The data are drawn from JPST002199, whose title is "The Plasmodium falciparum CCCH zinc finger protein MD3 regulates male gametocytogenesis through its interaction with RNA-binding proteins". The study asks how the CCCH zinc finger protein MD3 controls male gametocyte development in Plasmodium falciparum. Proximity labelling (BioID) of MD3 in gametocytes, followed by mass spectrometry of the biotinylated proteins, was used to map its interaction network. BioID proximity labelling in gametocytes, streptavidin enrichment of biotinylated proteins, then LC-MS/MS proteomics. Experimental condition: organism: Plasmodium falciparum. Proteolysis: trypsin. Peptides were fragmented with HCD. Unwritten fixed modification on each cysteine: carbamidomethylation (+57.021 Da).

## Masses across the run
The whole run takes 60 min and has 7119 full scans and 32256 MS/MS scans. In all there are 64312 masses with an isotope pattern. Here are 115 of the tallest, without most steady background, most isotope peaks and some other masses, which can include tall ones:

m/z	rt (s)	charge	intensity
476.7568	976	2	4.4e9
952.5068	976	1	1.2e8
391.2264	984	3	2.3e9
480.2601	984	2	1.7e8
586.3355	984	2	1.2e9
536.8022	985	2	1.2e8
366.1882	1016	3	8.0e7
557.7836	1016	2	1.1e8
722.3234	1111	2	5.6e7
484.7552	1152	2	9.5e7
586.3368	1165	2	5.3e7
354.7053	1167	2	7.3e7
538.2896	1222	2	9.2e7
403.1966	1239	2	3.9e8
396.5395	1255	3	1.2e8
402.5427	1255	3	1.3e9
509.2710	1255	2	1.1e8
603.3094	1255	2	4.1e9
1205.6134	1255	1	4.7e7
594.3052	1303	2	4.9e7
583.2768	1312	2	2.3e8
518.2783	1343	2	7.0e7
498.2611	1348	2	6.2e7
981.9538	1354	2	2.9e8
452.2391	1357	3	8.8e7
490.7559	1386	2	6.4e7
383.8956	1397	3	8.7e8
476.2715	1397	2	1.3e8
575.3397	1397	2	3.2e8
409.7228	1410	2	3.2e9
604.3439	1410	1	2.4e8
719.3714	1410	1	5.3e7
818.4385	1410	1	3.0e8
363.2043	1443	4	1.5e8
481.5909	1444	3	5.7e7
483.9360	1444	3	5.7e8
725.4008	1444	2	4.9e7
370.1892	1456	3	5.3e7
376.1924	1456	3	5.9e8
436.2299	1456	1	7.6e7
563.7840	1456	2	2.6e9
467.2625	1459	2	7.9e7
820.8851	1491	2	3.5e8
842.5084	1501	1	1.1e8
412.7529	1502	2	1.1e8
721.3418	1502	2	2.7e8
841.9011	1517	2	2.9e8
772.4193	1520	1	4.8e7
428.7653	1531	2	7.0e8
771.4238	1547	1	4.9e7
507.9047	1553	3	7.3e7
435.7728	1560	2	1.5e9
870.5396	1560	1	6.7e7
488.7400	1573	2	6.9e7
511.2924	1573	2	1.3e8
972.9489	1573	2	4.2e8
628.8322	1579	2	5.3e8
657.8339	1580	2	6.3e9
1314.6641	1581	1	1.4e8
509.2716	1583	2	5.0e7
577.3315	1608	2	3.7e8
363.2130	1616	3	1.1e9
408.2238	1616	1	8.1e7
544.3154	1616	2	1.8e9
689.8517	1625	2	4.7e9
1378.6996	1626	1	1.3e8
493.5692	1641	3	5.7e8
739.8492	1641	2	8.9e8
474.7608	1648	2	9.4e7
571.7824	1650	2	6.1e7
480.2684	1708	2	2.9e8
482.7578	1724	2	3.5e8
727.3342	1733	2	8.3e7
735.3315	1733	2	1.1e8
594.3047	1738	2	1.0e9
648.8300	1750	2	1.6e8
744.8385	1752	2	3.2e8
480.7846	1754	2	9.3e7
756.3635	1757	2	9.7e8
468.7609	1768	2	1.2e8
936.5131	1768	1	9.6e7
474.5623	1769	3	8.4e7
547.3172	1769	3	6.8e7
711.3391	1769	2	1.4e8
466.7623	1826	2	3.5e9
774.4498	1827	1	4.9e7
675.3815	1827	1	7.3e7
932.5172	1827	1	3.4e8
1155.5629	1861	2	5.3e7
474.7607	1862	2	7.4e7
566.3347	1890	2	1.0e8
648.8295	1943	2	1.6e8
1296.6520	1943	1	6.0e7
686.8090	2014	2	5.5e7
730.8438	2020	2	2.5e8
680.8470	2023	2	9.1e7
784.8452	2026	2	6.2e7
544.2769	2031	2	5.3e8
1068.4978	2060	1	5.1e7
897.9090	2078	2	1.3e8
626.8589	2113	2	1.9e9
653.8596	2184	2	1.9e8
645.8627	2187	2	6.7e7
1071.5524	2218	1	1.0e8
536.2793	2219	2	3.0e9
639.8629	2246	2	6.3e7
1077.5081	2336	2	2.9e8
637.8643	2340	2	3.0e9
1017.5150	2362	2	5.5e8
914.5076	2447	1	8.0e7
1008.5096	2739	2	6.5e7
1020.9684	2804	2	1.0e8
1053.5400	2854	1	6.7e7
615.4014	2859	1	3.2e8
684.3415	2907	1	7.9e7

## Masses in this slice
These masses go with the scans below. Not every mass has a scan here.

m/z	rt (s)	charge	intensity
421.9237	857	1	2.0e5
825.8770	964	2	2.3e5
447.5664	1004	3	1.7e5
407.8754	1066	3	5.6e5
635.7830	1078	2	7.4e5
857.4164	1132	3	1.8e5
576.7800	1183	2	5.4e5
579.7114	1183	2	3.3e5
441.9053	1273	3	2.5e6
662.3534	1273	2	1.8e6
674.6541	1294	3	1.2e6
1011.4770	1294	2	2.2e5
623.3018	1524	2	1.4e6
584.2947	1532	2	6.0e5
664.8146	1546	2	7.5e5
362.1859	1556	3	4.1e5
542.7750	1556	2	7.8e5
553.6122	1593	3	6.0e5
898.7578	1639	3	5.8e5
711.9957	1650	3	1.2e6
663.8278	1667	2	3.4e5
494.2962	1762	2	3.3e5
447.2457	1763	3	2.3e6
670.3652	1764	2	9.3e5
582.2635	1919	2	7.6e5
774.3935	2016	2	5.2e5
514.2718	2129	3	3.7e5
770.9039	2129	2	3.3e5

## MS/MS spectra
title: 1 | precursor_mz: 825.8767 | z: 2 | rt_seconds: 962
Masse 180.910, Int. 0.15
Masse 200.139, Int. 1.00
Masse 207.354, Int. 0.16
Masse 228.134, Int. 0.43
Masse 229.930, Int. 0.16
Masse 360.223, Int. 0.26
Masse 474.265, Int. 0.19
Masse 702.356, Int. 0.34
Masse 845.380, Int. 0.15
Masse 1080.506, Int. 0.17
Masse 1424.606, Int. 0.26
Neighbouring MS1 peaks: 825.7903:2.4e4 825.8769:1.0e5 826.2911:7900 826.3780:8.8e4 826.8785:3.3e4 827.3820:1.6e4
Peptide candidates: {"NINNDTNYNNNNVK": 0.90}
Fragment matches: a(2) 200.14 | b(2) 228.13 | y(3) 360.22 | y(4) 474.27 | y(6) 702.36 | y(9) 1080.51

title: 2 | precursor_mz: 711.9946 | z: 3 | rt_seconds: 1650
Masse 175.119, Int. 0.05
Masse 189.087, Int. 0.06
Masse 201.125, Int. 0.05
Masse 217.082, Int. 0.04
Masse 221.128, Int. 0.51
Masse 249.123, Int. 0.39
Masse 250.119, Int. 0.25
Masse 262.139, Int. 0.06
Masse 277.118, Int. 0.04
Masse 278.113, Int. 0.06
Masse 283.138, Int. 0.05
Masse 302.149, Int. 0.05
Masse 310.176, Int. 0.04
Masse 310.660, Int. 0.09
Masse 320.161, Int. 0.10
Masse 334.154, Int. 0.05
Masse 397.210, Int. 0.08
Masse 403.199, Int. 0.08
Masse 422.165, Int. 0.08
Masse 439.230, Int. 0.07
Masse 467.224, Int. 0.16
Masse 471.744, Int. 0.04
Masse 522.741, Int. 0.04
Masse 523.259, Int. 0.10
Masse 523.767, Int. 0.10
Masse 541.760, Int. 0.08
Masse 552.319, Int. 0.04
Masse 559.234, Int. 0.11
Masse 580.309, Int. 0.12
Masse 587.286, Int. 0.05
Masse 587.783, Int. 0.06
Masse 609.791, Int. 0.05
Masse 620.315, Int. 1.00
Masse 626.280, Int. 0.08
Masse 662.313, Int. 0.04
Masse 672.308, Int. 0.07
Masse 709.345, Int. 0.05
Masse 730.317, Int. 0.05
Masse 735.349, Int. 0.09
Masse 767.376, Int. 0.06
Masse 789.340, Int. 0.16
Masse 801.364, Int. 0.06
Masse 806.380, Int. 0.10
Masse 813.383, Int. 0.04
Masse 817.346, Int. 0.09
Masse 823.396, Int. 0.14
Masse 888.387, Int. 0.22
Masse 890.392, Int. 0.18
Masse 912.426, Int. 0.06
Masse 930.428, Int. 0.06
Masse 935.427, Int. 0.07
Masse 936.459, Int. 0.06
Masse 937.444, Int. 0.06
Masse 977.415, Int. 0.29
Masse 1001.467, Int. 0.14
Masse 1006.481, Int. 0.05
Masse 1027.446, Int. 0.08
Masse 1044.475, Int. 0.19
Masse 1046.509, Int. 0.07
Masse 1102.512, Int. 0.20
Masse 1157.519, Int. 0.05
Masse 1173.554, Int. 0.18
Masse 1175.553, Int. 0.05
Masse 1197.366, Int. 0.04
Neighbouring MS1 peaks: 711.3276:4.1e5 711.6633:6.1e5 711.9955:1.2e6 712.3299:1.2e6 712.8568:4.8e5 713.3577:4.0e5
Peptide candidates: {"NYVDHTSINISTYNDSYK": 0.99}
Fragment matches: a(2) 250.12 | b(2) 278.11 | y(2) 310.18 | y(3) 397.21 | internal HTSI 439.23 | b(9)²⁺ 522.74 | y(5) 626.28 | b(6) 730.32 | y(6) 789.34 | y(14)-NH3²⁺ 813.38 | b(7) 817.35 | y(7) 890.39 | b(8)-H2O 912.43 | b(8) 930.43 | y(8) 977.42 | y(17)-H2O²⁺ 1001.47 | b(9)-NH3 1027.45 | b(9) 1044.48

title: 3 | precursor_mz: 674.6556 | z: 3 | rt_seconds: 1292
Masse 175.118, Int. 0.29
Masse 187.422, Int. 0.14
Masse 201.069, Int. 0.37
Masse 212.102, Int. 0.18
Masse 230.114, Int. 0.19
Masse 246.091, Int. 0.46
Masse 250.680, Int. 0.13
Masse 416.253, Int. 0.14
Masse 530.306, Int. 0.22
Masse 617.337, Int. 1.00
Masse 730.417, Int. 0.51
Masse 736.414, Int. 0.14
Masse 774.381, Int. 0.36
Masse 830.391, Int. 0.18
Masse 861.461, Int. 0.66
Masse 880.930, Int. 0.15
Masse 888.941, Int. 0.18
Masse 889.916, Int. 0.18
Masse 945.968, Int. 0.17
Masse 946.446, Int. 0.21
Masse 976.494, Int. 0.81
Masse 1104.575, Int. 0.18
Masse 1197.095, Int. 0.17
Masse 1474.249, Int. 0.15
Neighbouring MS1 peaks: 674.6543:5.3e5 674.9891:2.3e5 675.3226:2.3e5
Peptide candidates: {"MNTQTNNNKDMLSNQIR": 0.99}
Fragment matches: y(1) 175.12 | internal TQ-H2O 212.10 | internal TQ 230.11 | b(2) 246.09 | y(4) 530.31 | y(5) 617.34 | y(6) 730.42 | y(13)²⁺ 774.38 | y(7) 861.46 | y(15)²⁺ 888.94 | y(16)²⁺ 945.97 | y(8) 976.49 | y(9) 1104.58

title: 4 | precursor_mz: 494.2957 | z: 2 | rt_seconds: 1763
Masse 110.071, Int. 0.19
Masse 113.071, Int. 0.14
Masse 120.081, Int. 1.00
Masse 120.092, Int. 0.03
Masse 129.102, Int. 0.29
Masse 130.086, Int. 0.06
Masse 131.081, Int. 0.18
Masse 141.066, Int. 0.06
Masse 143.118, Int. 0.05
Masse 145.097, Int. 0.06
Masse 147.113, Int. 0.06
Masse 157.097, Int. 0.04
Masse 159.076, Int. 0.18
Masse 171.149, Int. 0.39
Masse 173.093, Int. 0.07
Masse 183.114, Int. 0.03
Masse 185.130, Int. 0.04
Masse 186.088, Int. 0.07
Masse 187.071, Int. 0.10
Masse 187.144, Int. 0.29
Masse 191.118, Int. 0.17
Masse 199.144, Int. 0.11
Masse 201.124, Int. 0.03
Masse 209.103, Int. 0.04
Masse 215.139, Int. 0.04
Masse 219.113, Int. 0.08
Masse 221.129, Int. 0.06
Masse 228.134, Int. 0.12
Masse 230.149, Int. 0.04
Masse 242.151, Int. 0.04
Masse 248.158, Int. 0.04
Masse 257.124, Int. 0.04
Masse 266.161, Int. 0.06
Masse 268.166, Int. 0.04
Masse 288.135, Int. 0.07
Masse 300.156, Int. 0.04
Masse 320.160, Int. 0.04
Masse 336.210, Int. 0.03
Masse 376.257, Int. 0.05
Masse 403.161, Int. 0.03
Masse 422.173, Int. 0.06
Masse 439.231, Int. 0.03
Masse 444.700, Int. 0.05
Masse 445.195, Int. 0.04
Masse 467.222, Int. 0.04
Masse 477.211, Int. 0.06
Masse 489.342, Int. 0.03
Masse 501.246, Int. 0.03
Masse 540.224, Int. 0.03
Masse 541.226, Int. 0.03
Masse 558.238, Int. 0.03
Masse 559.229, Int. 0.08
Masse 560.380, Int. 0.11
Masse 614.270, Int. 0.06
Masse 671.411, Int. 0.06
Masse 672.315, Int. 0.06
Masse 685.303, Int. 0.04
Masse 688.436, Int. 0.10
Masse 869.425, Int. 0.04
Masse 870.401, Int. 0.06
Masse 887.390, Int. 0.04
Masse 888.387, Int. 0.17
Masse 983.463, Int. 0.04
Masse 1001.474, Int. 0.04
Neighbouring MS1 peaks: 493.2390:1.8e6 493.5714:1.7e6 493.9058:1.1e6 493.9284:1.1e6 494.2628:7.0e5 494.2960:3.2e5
Peptide candidates: {"DALQAIKTK": 0.99}
Fragment matches: y(1)-H2O 129.10 | y(1)-NH3 130.09 | y(1) 147.11 | a(2) 159.08 | b(2) 187.07 | y(2)-H2O 230.15 | y(2) 248.16 | b(3) 300.16 | y(6)-NH3²⁺ 336.21 | y(3) 376.26 | y(4) 489.34 | y(5) 560.38 | y(6)-NH3 671.41 | y(6) 688.44

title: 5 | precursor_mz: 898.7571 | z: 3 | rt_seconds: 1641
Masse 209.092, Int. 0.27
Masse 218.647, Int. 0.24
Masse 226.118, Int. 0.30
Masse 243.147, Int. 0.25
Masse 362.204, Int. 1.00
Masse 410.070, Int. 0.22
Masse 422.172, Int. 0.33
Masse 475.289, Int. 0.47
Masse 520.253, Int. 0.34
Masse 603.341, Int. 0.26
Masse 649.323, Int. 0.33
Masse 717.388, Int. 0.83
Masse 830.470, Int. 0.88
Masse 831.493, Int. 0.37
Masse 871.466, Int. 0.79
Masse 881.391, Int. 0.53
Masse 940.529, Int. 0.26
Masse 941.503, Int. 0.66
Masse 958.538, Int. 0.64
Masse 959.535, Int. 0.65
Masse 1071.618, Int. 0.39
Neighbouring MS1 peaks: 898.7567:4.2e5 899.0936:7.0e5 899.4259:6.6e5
Peptide candidates: {"NKNYDNNDLDDTNSIQLNQISQK": 0.90}
Fragment matches: b(2)-NH3 226.12 | b(2) 243.15 | y(3) 362.20 | y(4) 475.29 | b(4) 520.25 | y(5) 603.34 | y(6) 717.39 | y(7) 830.47 | y(8)-H2O 940.53 | y(8)-NH3 941.50 | y(8) 958.54 | y(8) isotope 959.54 | y(9) 1071.62

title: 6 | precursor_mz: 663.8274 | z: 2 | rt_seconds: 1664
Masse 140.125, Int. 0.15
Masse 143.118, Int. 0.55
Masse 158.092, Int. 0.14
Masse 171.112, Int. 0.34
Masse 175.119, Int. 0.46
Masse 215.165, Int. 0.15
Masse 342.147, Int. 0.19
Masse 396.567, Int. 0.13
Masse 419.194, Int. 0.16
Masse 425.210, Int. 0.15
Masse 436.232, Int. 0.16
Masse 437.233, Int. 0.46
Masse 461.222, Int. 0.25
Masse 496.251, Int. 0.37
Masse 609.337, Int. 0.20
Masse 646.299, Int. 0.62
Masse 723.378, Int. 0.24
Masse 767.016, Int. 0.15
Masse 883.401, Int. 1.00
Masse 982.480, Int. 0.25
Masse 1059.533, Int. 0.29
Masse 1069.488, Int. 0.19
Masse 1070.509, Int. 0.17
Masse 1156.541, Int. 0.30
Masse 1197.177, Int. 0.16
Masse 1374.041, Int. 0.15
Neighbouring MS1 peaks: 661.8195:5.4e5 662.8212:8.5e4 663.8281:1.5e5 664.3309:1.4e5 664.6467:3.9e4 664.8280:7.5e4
Peptide candidates: {"GISSVCNIASYR": 0.99}
Fragment matches: a(2) 143.12 | y(1)-NH3 158.09 | b(2) 171.11 | y(1) 175.12 | y(3) 425.21 | y(4) 496.25 | y(5) 609.34 | y(6) 723.38 | y(7) 883.40 | y(8) 982.48 | y(10) 1156.54

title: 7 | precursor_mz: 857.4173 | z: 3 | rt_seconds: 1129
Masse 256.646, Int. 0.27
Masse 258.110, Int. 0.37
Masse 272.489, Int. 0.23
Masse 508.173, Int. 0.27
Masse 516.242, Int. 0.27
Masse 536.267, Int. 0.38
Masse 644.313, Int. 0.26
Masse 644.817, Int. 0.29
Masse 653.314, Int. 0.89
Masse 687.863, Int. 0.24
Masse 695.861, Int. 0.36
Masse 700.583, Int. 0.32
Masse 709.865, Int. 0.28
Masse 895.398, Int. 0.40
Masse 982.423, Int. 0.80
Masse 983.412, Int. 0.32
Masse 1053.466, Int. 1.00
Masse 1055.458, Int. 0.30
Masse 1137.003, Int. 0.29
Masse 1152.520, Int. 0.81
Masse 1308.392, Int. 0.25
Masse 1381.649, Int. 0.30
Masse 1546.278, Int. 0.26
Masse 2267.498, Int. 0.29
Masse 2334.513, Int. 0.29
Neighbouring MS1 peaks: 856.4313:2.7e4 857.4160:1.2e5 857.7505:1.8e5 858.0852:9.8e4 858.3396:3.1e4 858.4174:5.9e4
Peptide candidates: {"SSTTNKEQVSKDIVASNNMSNTSK": 0.90}
Fragment matches: b(3)-H2O 258.11 | y(5) 536.27 | b(12)-H2O²⁺ 644.31 | b(12)-NH3²⁺ 644.82 | b(12)²⁺ 653.31 | b(13)²⁺ 709.87 | y(8) 895.40 | y(9) 982.42 | y(10) 1053.47 | y(11) 1152.52

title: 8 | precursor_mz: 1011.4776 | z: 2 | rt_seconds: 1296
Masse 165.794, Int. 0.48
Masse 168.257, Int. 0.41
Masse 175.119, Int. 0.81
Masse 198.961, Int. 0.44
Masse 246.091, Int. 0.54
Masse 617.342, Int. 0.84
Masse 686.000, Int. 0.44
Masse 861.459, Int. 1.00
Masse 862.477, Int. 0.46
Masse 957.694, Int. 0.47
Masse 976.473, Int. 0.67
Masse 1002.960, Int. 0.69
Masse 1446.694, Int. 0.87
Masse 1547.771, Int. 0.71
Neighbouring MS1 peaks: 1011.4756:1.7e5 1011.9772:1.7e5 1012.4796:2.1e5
Same neutral mass as scan 3, at another charge and at about the same time. The peaks in common include scan 3's b(2), y(1), y(5), y(7) and y(8).
Peptide candidates: {"MNTQTNNNKDMLSNQIR": 0.90}
Fragment matches: y(1) 175.12 | b(2) 246.09 | y(5) 617.34 | y(7) 861.46 | y(8) 976.47 | prec-NH3²⁺ 1002.96 | y(12) 1446.69 | y(13) 1547.77

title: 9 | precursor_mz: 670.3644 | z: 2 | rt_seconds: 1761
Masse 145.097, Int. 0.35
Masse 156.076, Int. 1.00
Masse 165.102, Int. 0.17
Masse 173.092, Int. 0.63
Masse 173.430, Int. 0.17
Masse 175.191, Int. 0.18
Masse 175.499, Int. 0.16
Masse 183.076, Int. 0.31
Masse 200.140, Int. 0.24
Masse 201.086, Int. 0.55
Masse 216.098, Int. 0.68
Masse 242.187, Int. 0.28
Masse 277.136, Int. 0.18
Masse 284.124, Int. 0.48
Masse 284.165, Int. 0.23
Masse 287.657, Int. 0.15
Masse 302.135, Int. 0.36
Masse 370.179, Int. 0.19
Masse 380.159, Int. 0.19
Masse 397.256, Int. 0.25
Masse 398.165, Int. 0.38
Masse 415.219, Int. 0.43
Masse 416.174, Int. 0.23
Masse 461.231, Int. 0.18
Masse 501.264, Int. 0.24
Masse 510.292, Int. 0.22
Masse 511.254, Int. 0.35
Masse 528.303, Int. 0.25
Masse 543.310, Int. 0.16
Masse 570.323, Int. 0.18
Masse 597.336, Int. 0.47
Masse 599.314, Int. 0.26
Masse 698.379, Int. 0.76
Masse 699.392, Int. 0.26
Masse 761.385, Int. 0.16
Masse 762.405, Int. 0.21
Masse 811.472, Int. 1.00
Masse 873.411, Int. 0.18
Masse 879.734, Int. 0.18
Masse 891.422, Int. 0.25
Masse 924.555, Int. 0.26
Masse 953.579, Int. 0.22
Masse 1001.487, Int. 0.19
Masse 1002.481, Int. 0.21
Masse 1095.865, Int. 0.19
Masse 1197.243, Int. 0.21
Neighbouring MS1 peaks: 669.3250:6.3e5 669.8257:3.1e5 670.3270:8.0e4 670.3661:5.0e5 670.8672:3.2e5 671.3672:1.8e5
Peptide candidates: {"EATNILTAELKH": 0.99}
Fragment matches: y(1) 156.08 | a(2) 173.09 | b(2)-H2O 183.08 | b(2) 201.09 | internal TN 216.10 | internal LK 242.19 | b(3)-H2O 284.12 | b(3) 302.14 | y(3) 397.26 | b(4)-H2O 398.17 | internal LTAE 415.22 | b(4) 416.17 | b(5)-H2O 511.25 | y(10)²⁺ 570.32 | y(5) 597.34 | y(6) 698.38 | y(7) 811.47 | y(8) 924.56

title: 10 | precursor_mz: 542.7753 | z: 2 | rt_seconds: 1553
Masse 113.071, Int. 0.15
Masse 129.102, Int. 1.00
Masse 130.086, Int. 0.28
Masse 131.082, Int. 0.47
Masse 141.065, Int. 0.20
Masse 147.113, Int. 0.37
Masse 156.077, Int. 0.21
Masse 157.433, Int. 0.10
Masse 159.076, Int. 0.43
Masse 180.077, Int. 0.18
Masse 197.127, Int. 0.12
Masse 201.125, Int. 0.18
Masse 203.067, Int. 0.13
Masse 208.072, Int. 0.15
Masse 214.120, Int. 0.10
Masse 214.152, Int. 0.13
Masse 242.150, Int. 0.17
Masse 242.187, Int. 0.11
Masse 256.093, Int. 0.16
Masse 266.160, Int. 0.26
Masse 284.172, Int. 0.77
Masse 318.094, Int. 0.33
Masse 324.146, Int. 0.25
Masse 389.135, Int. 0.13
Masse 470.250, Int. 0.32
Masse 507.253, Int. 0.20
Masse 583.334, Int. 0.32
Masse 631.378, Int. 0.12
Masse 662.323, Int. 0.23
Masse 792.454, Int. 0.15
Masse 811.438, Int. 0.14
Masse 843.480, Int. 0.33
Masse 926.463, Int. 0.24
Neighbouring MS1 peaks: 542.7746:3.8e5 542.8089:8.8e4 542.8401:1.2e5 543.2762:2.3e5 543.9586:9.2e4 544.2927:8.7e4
Peptide candidates: {"ASDDLLWHK": 0.99}
Fragment matches: y(1)-H2O 129.10 | y(1)-NH3 130.09 | a(2) 131.08 | b(2)-H2O 141.07 | y(1) 147.11 | b(2) 159.08 | internal SD 203.07 | b(3)-H2O 256.09 | y(2)-H2O 266.16 | y(2) 284.17 | internal SDD 318.09 | internal WH 324.15 | b(4) 389.14 | y(3) 470.25 | y(8)²⁺ 507.25 | y(4) 583.33 | y(6) 811.44 | y(7) 926.46

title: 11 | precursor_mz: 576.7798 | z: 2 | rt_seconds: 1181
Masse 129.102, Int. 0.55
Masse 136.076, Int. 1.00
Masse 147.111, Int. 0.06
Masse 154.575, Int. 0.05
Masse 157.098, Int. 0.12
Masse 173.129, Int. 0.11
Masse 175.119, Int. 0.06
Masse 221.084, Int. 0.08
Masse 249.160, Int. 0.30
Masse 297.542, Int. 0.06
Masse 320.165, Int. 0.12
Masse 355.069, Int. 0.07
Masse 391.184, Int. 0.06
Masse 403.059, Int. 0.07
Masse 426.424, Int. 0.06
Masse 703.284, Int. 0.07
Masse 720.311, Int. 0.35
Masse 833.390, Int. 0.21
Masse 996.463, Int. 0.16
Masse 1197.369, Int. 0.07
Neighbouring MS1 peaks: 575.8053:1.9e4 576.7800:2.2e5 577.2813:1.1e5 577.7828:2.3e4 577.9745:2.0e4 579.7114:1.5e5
Peptide candidates: {"GVYINTNDEK": 0.99}
Fragment matches: a(2) 129.10 | immonium Y 136.08 | y(1) 147.11 | b(2) 157.10 | b(3) 320.17 | y(3) 391.18 | y(6)-NH3 703.28 | y(6) 720.31 | y(7) 833.39 | y(8) 996.46

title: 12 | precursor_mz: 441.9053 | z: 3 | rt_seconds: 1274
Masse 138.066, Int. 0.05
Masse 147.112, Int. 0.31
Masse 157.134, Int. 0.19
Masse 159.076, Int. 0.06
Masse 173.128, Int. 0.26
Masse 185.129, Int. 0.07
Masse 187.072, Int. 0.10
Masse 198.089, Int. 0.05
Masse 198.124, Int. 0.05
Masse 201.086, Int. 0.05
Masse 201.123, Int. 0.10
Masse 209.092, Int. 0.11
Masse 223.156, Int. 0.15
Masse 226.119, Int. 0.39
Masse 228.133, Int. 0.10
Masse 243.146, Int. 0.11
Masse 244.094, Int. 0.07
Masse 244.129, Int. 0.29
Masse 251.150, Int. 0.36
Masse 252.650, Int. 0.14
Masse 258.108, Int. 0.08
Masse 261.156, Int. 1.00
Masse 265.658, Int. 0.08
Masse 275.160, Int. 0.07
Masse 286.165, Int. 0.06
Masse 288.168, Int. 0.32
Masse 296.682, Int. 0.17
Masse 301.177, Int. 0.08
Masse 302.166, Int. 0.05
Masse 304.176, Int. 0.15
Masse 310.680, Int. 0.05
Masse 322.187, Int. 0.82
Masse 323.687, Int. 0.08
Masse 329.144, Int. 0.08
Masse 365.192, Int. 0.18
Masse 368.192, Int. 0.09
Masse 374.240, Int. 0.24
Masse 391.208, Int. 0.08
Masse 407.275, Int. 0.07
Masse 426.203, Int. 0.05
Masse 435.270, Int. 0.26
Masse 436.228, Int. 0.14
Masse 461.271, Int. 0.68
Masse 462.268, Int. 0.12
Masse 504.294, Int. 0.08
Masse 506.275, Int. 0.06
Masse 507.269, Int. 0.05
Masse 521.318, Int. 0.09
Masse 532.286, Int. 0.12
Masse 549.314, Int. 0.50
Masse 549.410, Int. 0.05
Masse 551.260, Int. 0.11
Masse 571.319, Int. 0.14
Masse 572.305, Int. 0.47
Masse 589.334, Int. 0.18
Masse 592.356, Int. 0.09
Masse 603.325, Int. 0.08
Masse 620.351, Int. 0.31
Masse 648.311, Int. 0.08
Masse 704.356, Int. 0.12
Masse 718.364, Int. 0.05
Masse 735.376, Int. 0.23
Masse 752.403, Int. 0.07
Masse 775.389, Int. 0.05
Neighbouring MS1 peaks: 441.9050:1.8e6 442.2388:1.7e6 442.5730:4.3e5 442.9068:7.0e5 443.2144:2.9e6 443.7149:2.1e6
Peptide candidates: {"ALHLNADQSINK": 0.99}
Fragment matches: y(1) 147.11 | a(2) 157.13 | internal AD-CO 159.08 | internal SI-CO 173.13 | b(2) 185.13 | internal AD 187.07 | internal SI 201.12 | internal LH-CO 223.16 | internal LN 228.13 | y(2)-H2O 243.15 | internal DQ 244.09 | y(2)-NH3 244.13 | internal LH 251.15 | y(2) 261.16 | b(5)²⁺ 275.16 | y(5)-H2O²⁺ 286.17 | b(6)-NH3²⁺ 302.17 | b(3)-H2O 304.18 | b(6)²⁺ 310.68 | b(3) 322.19 | internal HLN 365.19 | b(7)²⁺ 368.19 | y(3) 374.24 | a(4) 407.28 | b(4) 435.27 | prec-NH3³⁺ 436.23 | y(4) 461.27 | a(5) 521.32 | b(10)²⁺ 532.29 | b(5) 549.31 | y(5)-H2O 571.32 | y(5)-NH3 572.31 | y(5) 589.33 | a(6) 592.36 | b(6)-NH3 603.33 | b(6) 620.35 | y(6) 704.36 | b(7) 735.38 | y(7) 775.39

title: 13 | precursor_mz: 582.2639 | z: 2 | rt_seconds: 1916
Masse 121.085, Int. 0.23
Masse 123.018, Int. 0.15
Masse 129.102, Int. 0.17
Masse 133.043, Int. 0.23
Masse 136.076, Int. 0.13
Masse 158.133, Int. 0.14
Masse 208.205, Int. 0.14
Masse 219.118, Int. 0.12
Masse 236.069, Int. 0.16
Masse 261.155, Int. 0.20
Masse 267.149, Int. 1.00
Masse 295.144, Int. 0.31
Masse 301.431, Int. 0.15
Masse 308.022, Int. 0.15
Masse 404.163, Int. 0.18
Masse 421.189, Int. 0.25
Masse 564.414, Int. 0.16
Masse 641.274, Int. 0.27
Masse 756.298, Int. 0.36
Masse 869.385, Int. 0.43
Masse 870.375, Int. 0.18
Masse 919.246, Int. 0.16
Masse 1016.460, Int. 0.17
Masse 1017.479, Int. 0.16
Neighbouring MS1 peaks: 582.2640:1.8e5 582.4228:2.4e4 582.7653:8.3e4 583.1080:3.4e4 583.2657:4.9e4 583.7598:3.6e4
Peptide candidates: {"FFLDGYCNK": 0.99}
Fragment matches: y(1)-H2O 129.10 | immonium C(cam) 133.04 | immonium Y 136.08 | y(2) 261.16 | a(2) 267.15 | b(2) 295.14 | y(3)-NH3 404.16 | y(3) 421.19 | y(5) 641.27 | y(6) 756.30 | y(7) 869.39 | y(8) 1016.46

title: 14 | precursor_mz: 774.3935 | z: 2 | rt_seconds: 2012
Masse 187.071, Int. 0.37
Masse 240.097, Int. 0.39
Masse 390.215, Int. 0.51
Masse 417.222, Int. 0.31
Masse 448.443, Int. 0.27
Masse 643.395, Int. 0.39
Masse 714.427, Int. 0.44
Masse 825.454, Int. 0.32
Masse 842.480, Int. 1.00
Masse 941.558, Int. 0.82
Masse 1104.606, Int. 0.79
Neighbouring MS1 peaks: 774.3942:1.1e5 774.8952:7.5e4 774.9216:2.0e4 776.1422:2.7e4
Peptide candidates: {"GEEQYVQALINQR": 0.99}
Fragment matches: b(2) 187.07 | y(3) 417.22 | y(5) 643.40 | y(6) 714.43 | y(7)-NH3 825.45 | y(7) 842.48 | y(8) 941.56 | y(9) 1104.61

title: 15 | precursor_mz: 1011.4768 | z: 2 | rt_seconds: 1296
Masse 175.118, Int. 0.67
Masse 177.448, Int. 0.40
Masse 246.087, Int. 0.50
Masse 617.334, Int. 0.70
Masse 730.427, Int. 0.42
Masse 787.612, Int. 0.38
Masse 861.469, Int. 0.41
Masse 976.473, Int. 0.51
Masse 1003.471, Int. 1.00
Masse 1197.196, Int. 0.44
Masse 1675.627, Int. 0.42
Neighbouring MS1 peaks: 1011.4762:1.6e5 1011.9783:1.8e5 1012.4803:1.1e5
Same precursor as scan 8 and at about the same time. The peaks in common include that scan's b(2), y(1), y(5), y(7) and y(8).
Peptide candidates: {"MNTQTNNNKDMLSNQIR": 0.90}
Fragment matches: y(1) 175.12 | b(2) 246.09 | y(5) 617.33 | y(6) 730.43 | y(7) 861.47 | y(8) 976.47

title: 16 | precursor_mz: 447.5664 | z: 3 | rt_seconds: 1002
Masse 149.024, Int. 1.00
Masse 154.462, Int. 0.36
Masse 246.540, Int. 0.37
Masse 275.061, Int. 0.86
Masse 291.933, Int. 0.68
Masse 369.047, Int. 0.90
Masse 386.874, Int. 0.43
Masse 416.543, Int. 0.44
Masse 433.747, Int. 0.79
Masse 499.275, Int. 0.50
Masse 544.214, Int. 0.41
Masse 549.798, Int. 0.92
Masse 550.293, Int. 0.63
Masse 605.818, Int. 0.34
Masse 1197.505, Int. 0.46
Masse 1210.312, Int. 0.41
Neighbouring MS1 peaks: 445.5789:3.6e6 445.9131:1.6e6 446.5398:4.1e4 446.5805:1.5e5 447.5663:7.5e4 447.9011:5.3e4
Peptide candidates: {"NQTMIRNPNPR": 0.90}
Fragment matches: y(7)²⁺ 433.75 | y(8)²⁺ 499.28 | y(9)²⁺ 549.80

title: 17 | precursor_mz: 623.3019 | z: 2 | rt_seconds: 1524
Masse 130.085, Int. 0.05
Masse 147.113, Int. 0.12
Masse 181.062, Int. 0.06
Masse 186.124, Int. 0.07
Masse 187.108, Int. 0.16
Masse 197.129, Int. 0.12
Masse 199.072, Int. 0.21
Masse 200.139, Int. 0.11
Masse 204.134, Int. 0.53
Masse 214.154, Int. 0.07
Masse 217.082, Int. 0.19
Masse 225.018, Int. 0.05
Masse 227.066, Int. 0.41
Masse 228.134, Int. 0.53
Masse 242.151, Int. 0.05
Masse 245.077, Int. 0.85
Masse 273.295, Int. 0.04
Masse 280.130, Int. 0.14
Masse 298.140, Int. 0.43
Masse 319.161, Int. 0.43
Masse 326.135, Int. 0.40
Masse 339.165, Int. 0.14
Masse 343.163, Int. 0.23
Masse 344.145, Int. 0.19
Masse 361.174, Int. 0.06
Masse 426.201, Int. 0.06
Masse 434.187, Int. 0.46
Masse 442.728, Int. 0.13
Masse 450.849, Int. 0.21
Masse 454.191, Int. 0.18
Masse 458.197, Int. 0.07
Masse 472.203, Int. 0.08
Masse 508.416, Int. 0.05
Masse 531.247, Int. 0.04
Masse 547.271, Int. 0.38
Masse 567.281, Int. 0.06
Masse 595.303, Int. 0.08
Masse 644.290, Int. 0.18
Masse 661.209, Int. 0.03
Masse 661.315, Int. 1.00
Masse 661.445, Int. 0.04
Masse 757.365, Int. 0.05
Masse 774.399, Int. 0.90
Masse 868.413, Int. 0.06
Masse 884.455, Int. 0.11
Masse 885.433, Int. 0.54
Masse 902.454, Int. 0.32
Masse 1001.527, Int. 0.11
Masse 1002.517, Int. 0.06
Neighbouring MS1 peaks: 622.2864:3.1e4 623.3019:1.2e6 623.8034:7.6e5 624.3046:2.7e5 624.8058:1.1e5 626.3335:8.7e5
Peptide candidates: {"EDVQINLDDGK": 0.99}
Fragment matches: y(1)-NH3 130.09 | y(1) 147.11 | y(2)-H2O 186.12 | y(2)-NH3 187.11 | internal VQ-CO 200.14 | y(2) 204.13 | internal QI-CO 214.15 | a(2) 217.08 | b(2)-H2O 227.07 | internal VQ 228.13 | internal QI 242.15 | b(2) 245.08 | y(3) 319.16 | b(3)-H2O 326.14 | internal DVQ 343.16 | b(3) 344.15 | y(4) 434.19 | y(8)-H2O²⁺ 442.73 | b(4)-H2O 454.19 | b(4) 472.20 | y(5) 547.27 | b(5)-H2O 567.28 | y(6)-NH3 644.29 | y(6) 661.32 | y(7)-NH3 757.37 | y(7) 774.40 | y(8)-NH3 885.43 | y(8) 902.45 | y(9) 1001.53

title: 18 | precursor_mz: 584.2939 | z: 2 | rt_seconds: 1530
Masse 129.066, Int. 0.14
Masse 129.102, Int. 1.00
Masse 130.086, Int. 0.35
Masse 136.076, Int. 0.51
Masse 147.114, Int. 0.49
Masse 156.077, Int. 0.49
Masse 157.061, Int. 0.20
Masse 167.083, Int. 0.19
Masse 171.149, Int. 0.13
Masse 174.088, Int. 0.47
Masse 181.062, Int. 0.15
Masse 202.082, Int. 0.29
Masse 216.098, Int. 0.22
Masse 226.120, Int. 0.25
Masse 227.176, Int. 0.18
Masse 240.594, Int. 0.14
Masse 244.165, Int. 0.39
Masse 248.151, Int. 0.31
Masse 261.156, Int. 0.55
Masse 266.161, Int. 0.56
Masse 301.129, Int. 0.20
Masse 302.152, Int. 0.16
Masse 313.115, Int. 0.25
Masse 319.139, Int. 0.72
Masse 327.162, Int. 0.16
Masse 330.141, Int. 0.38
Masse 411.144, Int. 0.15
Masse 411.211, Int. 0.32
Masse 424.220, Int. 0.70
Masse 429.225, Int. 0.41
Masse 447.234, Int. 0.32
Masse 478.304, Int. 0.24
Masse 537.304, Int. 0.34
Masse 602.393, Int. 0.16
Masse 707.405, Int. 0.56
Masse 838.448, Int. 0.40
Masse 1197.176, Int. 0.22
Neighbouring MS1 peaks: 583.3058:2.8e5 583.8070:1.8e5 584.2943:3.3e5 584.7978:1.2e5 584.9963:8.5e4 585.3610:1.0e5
Peptide candidates: {"NSQMGLIYNK": 0.99}
Fragment matches: y(1)-H2O 129.10 | y(1)-NH3 130.09 | immonium Y 136.08 | y(1) 147.11 | a(2) 174.09 | b(2) 202.08 | internal SQ 216.10 | internal LI 227.18 | y(2) 261.16 | internal MGL 302.15 | b(3)-NH3 313.12 | b(3) 330.14 | y(7)-NH3²⁺ 411.21 | y(3) 424.22 | y(4) 537.30 | y(6) 707.41 | y(7) 838.45

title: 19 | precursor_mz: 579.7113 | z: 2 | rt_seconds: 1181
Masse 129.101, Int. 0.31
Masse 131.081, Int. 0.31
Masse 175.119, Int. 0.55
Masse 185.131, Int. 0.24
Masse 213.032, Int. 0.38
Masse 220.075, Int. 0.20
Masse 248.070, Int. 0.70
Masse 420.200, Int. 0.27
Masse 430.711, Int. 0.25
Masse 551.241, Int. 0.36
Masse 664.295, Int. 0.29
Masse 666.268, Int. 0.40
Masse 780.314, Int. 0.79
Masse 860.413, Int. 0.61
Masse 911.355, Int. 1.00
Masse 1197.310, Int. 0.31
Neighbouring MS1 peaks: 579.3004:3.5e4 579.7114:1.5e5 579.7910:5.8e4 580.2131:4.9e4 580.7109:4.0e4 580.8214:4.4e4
Peptide candidates: {"SCMNDMNMR": 0.99}
Fragment matches: y(1) 175.12 | a(2) 220.08 | b(2) 248.07 | y(3) 420.20 | y(4) 551.24 | y(5) 666.27 | y(6) 780.31 | y(7) 911.36

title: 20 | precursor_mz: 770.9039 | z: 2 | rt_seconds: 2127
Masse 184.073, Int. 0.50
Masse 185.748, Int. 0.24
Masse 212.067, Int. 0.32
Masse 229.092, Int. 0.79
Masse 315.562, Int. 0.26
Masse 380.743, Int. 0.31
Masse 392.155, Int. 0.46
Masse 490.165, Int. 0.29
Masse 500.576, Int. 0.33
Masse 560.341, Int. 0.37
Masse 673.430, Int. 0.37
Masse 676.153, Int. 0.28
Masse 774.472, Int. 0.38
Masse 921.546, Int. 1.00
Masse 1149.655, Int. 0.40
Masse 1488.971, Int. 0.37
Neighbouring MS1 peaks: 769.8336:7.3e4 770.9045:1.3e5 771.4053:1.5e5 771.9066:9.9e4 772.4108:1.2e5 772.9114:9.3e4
Peptide candidates: {"NNYDIFTLGDIKK": 0.99}
Fragment matches: b(2)-NH3 212.07 | b(2) 229.09 | b(3) 392.16 | b(4)-NH3 490.17 | y(5) 560.34 | y(6) 673.43 | y(7) 774.47 | y(8) 921.55 | y(10) 1149.66

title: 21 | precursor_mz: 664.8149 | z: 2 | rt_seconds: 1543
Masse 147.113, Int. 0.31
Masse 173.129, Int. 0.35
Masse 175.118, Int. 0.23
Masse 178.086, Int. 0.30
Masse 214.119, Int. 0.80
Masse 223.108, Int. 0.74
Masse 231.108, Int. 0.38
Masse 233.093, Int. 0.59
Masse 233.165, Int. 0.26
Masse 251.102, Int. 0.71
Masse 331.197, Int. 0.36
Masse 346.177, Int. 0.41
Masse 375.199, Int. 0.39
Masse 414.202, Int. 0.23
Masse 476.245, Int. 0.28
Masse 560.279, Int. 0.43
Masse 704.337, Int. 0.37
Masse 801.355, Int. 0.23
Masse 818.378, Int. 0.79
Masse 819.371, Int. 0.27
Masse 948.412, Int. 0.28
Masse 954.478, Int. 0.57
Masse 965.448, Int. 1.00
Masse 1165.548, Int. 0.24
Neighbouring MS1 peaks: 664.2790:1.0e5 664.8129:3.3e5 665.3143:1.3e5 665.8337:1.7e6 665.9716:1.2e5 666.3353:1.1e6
Peptide candidates: {"YSLFNNNTNNK": 0.99}
Fragment matches: y(1) 147.11 | a(2) 223.11 | b(2)-H2O 233.09 | b(2) 251.10 | b(3)-H2O 346.18 | y(3) 375.20 | y(4) 476.25 | y(6) 704.34 | y(7)-NH3 801.36 | y(7) 818.38 | y(8)-NH3 948.41 | y(8) 965.45 | y(10) 1165.55

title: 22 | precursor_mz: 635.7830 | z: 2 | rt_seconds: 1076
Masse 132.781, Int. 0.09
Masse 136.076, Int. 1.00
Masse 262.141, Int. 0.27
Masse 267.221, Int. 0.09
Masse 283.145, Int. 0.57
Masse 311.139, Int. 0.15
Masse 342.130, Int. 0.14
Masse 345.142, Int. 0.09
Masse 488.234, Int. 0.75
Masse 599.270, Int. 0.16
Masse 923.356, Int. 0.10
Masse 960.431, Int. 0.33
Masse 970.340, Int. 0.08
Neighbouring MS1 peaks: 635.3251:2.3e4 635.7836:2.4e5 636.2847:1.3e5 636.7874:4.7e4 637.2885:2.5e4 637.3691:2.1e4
Peptide candidates: {"FYTNEQPEDK": 0.90}
Fragment matches: immonium Y 136.08 | y(2) 262.14 | a(2) 283.15 | b(2) 311.14 | internal PED 342.13 | internal TNE 345.14 | y(4) 488.23 | y(5)-NH3 599.27 | y(8) 960.43

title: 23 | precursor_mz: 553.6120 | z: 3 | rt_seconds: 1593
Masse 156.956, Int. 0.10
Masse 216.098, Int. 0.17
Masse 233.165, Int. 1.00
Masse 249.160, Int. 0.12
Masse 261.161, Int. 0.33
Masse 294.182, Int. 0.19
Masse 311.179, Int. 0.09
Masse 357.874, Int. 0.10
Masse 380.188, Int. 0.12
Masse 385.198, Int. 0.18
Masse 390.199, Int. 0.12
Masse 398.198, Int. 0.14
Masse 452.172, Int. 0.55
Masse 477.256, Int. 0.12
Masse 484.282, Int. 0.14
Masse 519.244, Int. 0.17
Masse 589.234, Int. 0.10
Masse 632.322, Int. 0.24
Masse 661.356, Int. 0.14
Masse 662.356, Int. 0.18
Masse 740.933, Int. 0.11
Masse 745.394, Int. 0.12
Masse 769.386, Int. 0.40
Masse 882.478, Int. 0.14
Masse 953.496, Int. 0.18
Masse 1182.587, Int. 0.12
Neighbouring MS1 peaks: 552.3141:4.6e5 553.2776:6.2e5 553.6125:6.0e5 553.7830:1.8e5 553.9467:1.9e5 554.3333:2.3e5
Peptide candidates: {"FITNNDAIHLENEK as its M+1 isotope": 0.99}
Fragment matches: internal TN 216.10 | a(2) 233.17 | b(2) 261.16 | y(6)²⁺ 385.20 | y(3) 390.20 | y(8)²⁺ 477.26 | y(4) 519.24 | y(5) 632.32 | y(6) 769.39 | y(7) 882.48 | y(8) 953.50 | y(10) 1182.59

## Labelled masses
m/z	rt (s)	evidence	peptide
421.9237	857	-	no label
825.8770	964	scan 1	NINNDTNYNNNNVK
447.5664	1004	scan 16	NQTMIRNPNPR
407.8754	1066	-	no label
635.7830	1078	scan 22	FYTNEQPEDK
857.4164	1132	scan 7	SSTTNKEQVSKDIVASNNMSNTSK
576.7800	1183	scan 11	GVYINTNDEK
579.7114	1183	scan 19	SCMNDMNMR
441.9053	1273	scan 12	ALHLNADQSINK
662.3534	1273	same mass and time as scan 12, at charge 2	ALHLNADQSINK
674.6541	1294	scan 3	MNTQTNNNKDMLSNQIR
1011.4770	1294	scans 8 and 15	MNTQTNNNKDMLSNQIR
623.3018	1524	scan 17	EDVQINLDDGK
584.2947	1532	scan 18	NSQMGLIYNK
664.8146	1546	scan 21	YSLFNNNTNNK
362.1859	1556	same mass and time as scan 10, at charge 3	ASDDLLWHK
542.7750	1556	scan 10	ASDDLLWHK
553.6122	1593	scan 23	FITNNDAIHLENEK as its M+1 isotope
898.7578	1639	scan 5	NKNYDNNDLDDTNSIQLNQISQK
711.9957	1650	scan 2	NYVDHTSINISTYNDSYK
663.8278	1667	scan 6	GISSVCNIASYR
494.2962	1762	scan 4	DALQAIKTK
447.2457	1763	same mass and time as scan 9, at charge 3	EATNILTAELKH
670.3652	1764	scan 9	EATNILTAELKH
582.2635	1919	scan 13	FFLDGYCNK
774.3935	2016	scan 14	GEEQYVQALINQR
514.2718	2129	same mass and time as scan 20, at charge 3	NNYDIFTLGDIKK
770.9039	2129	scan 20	NNYDIFTLGDIKK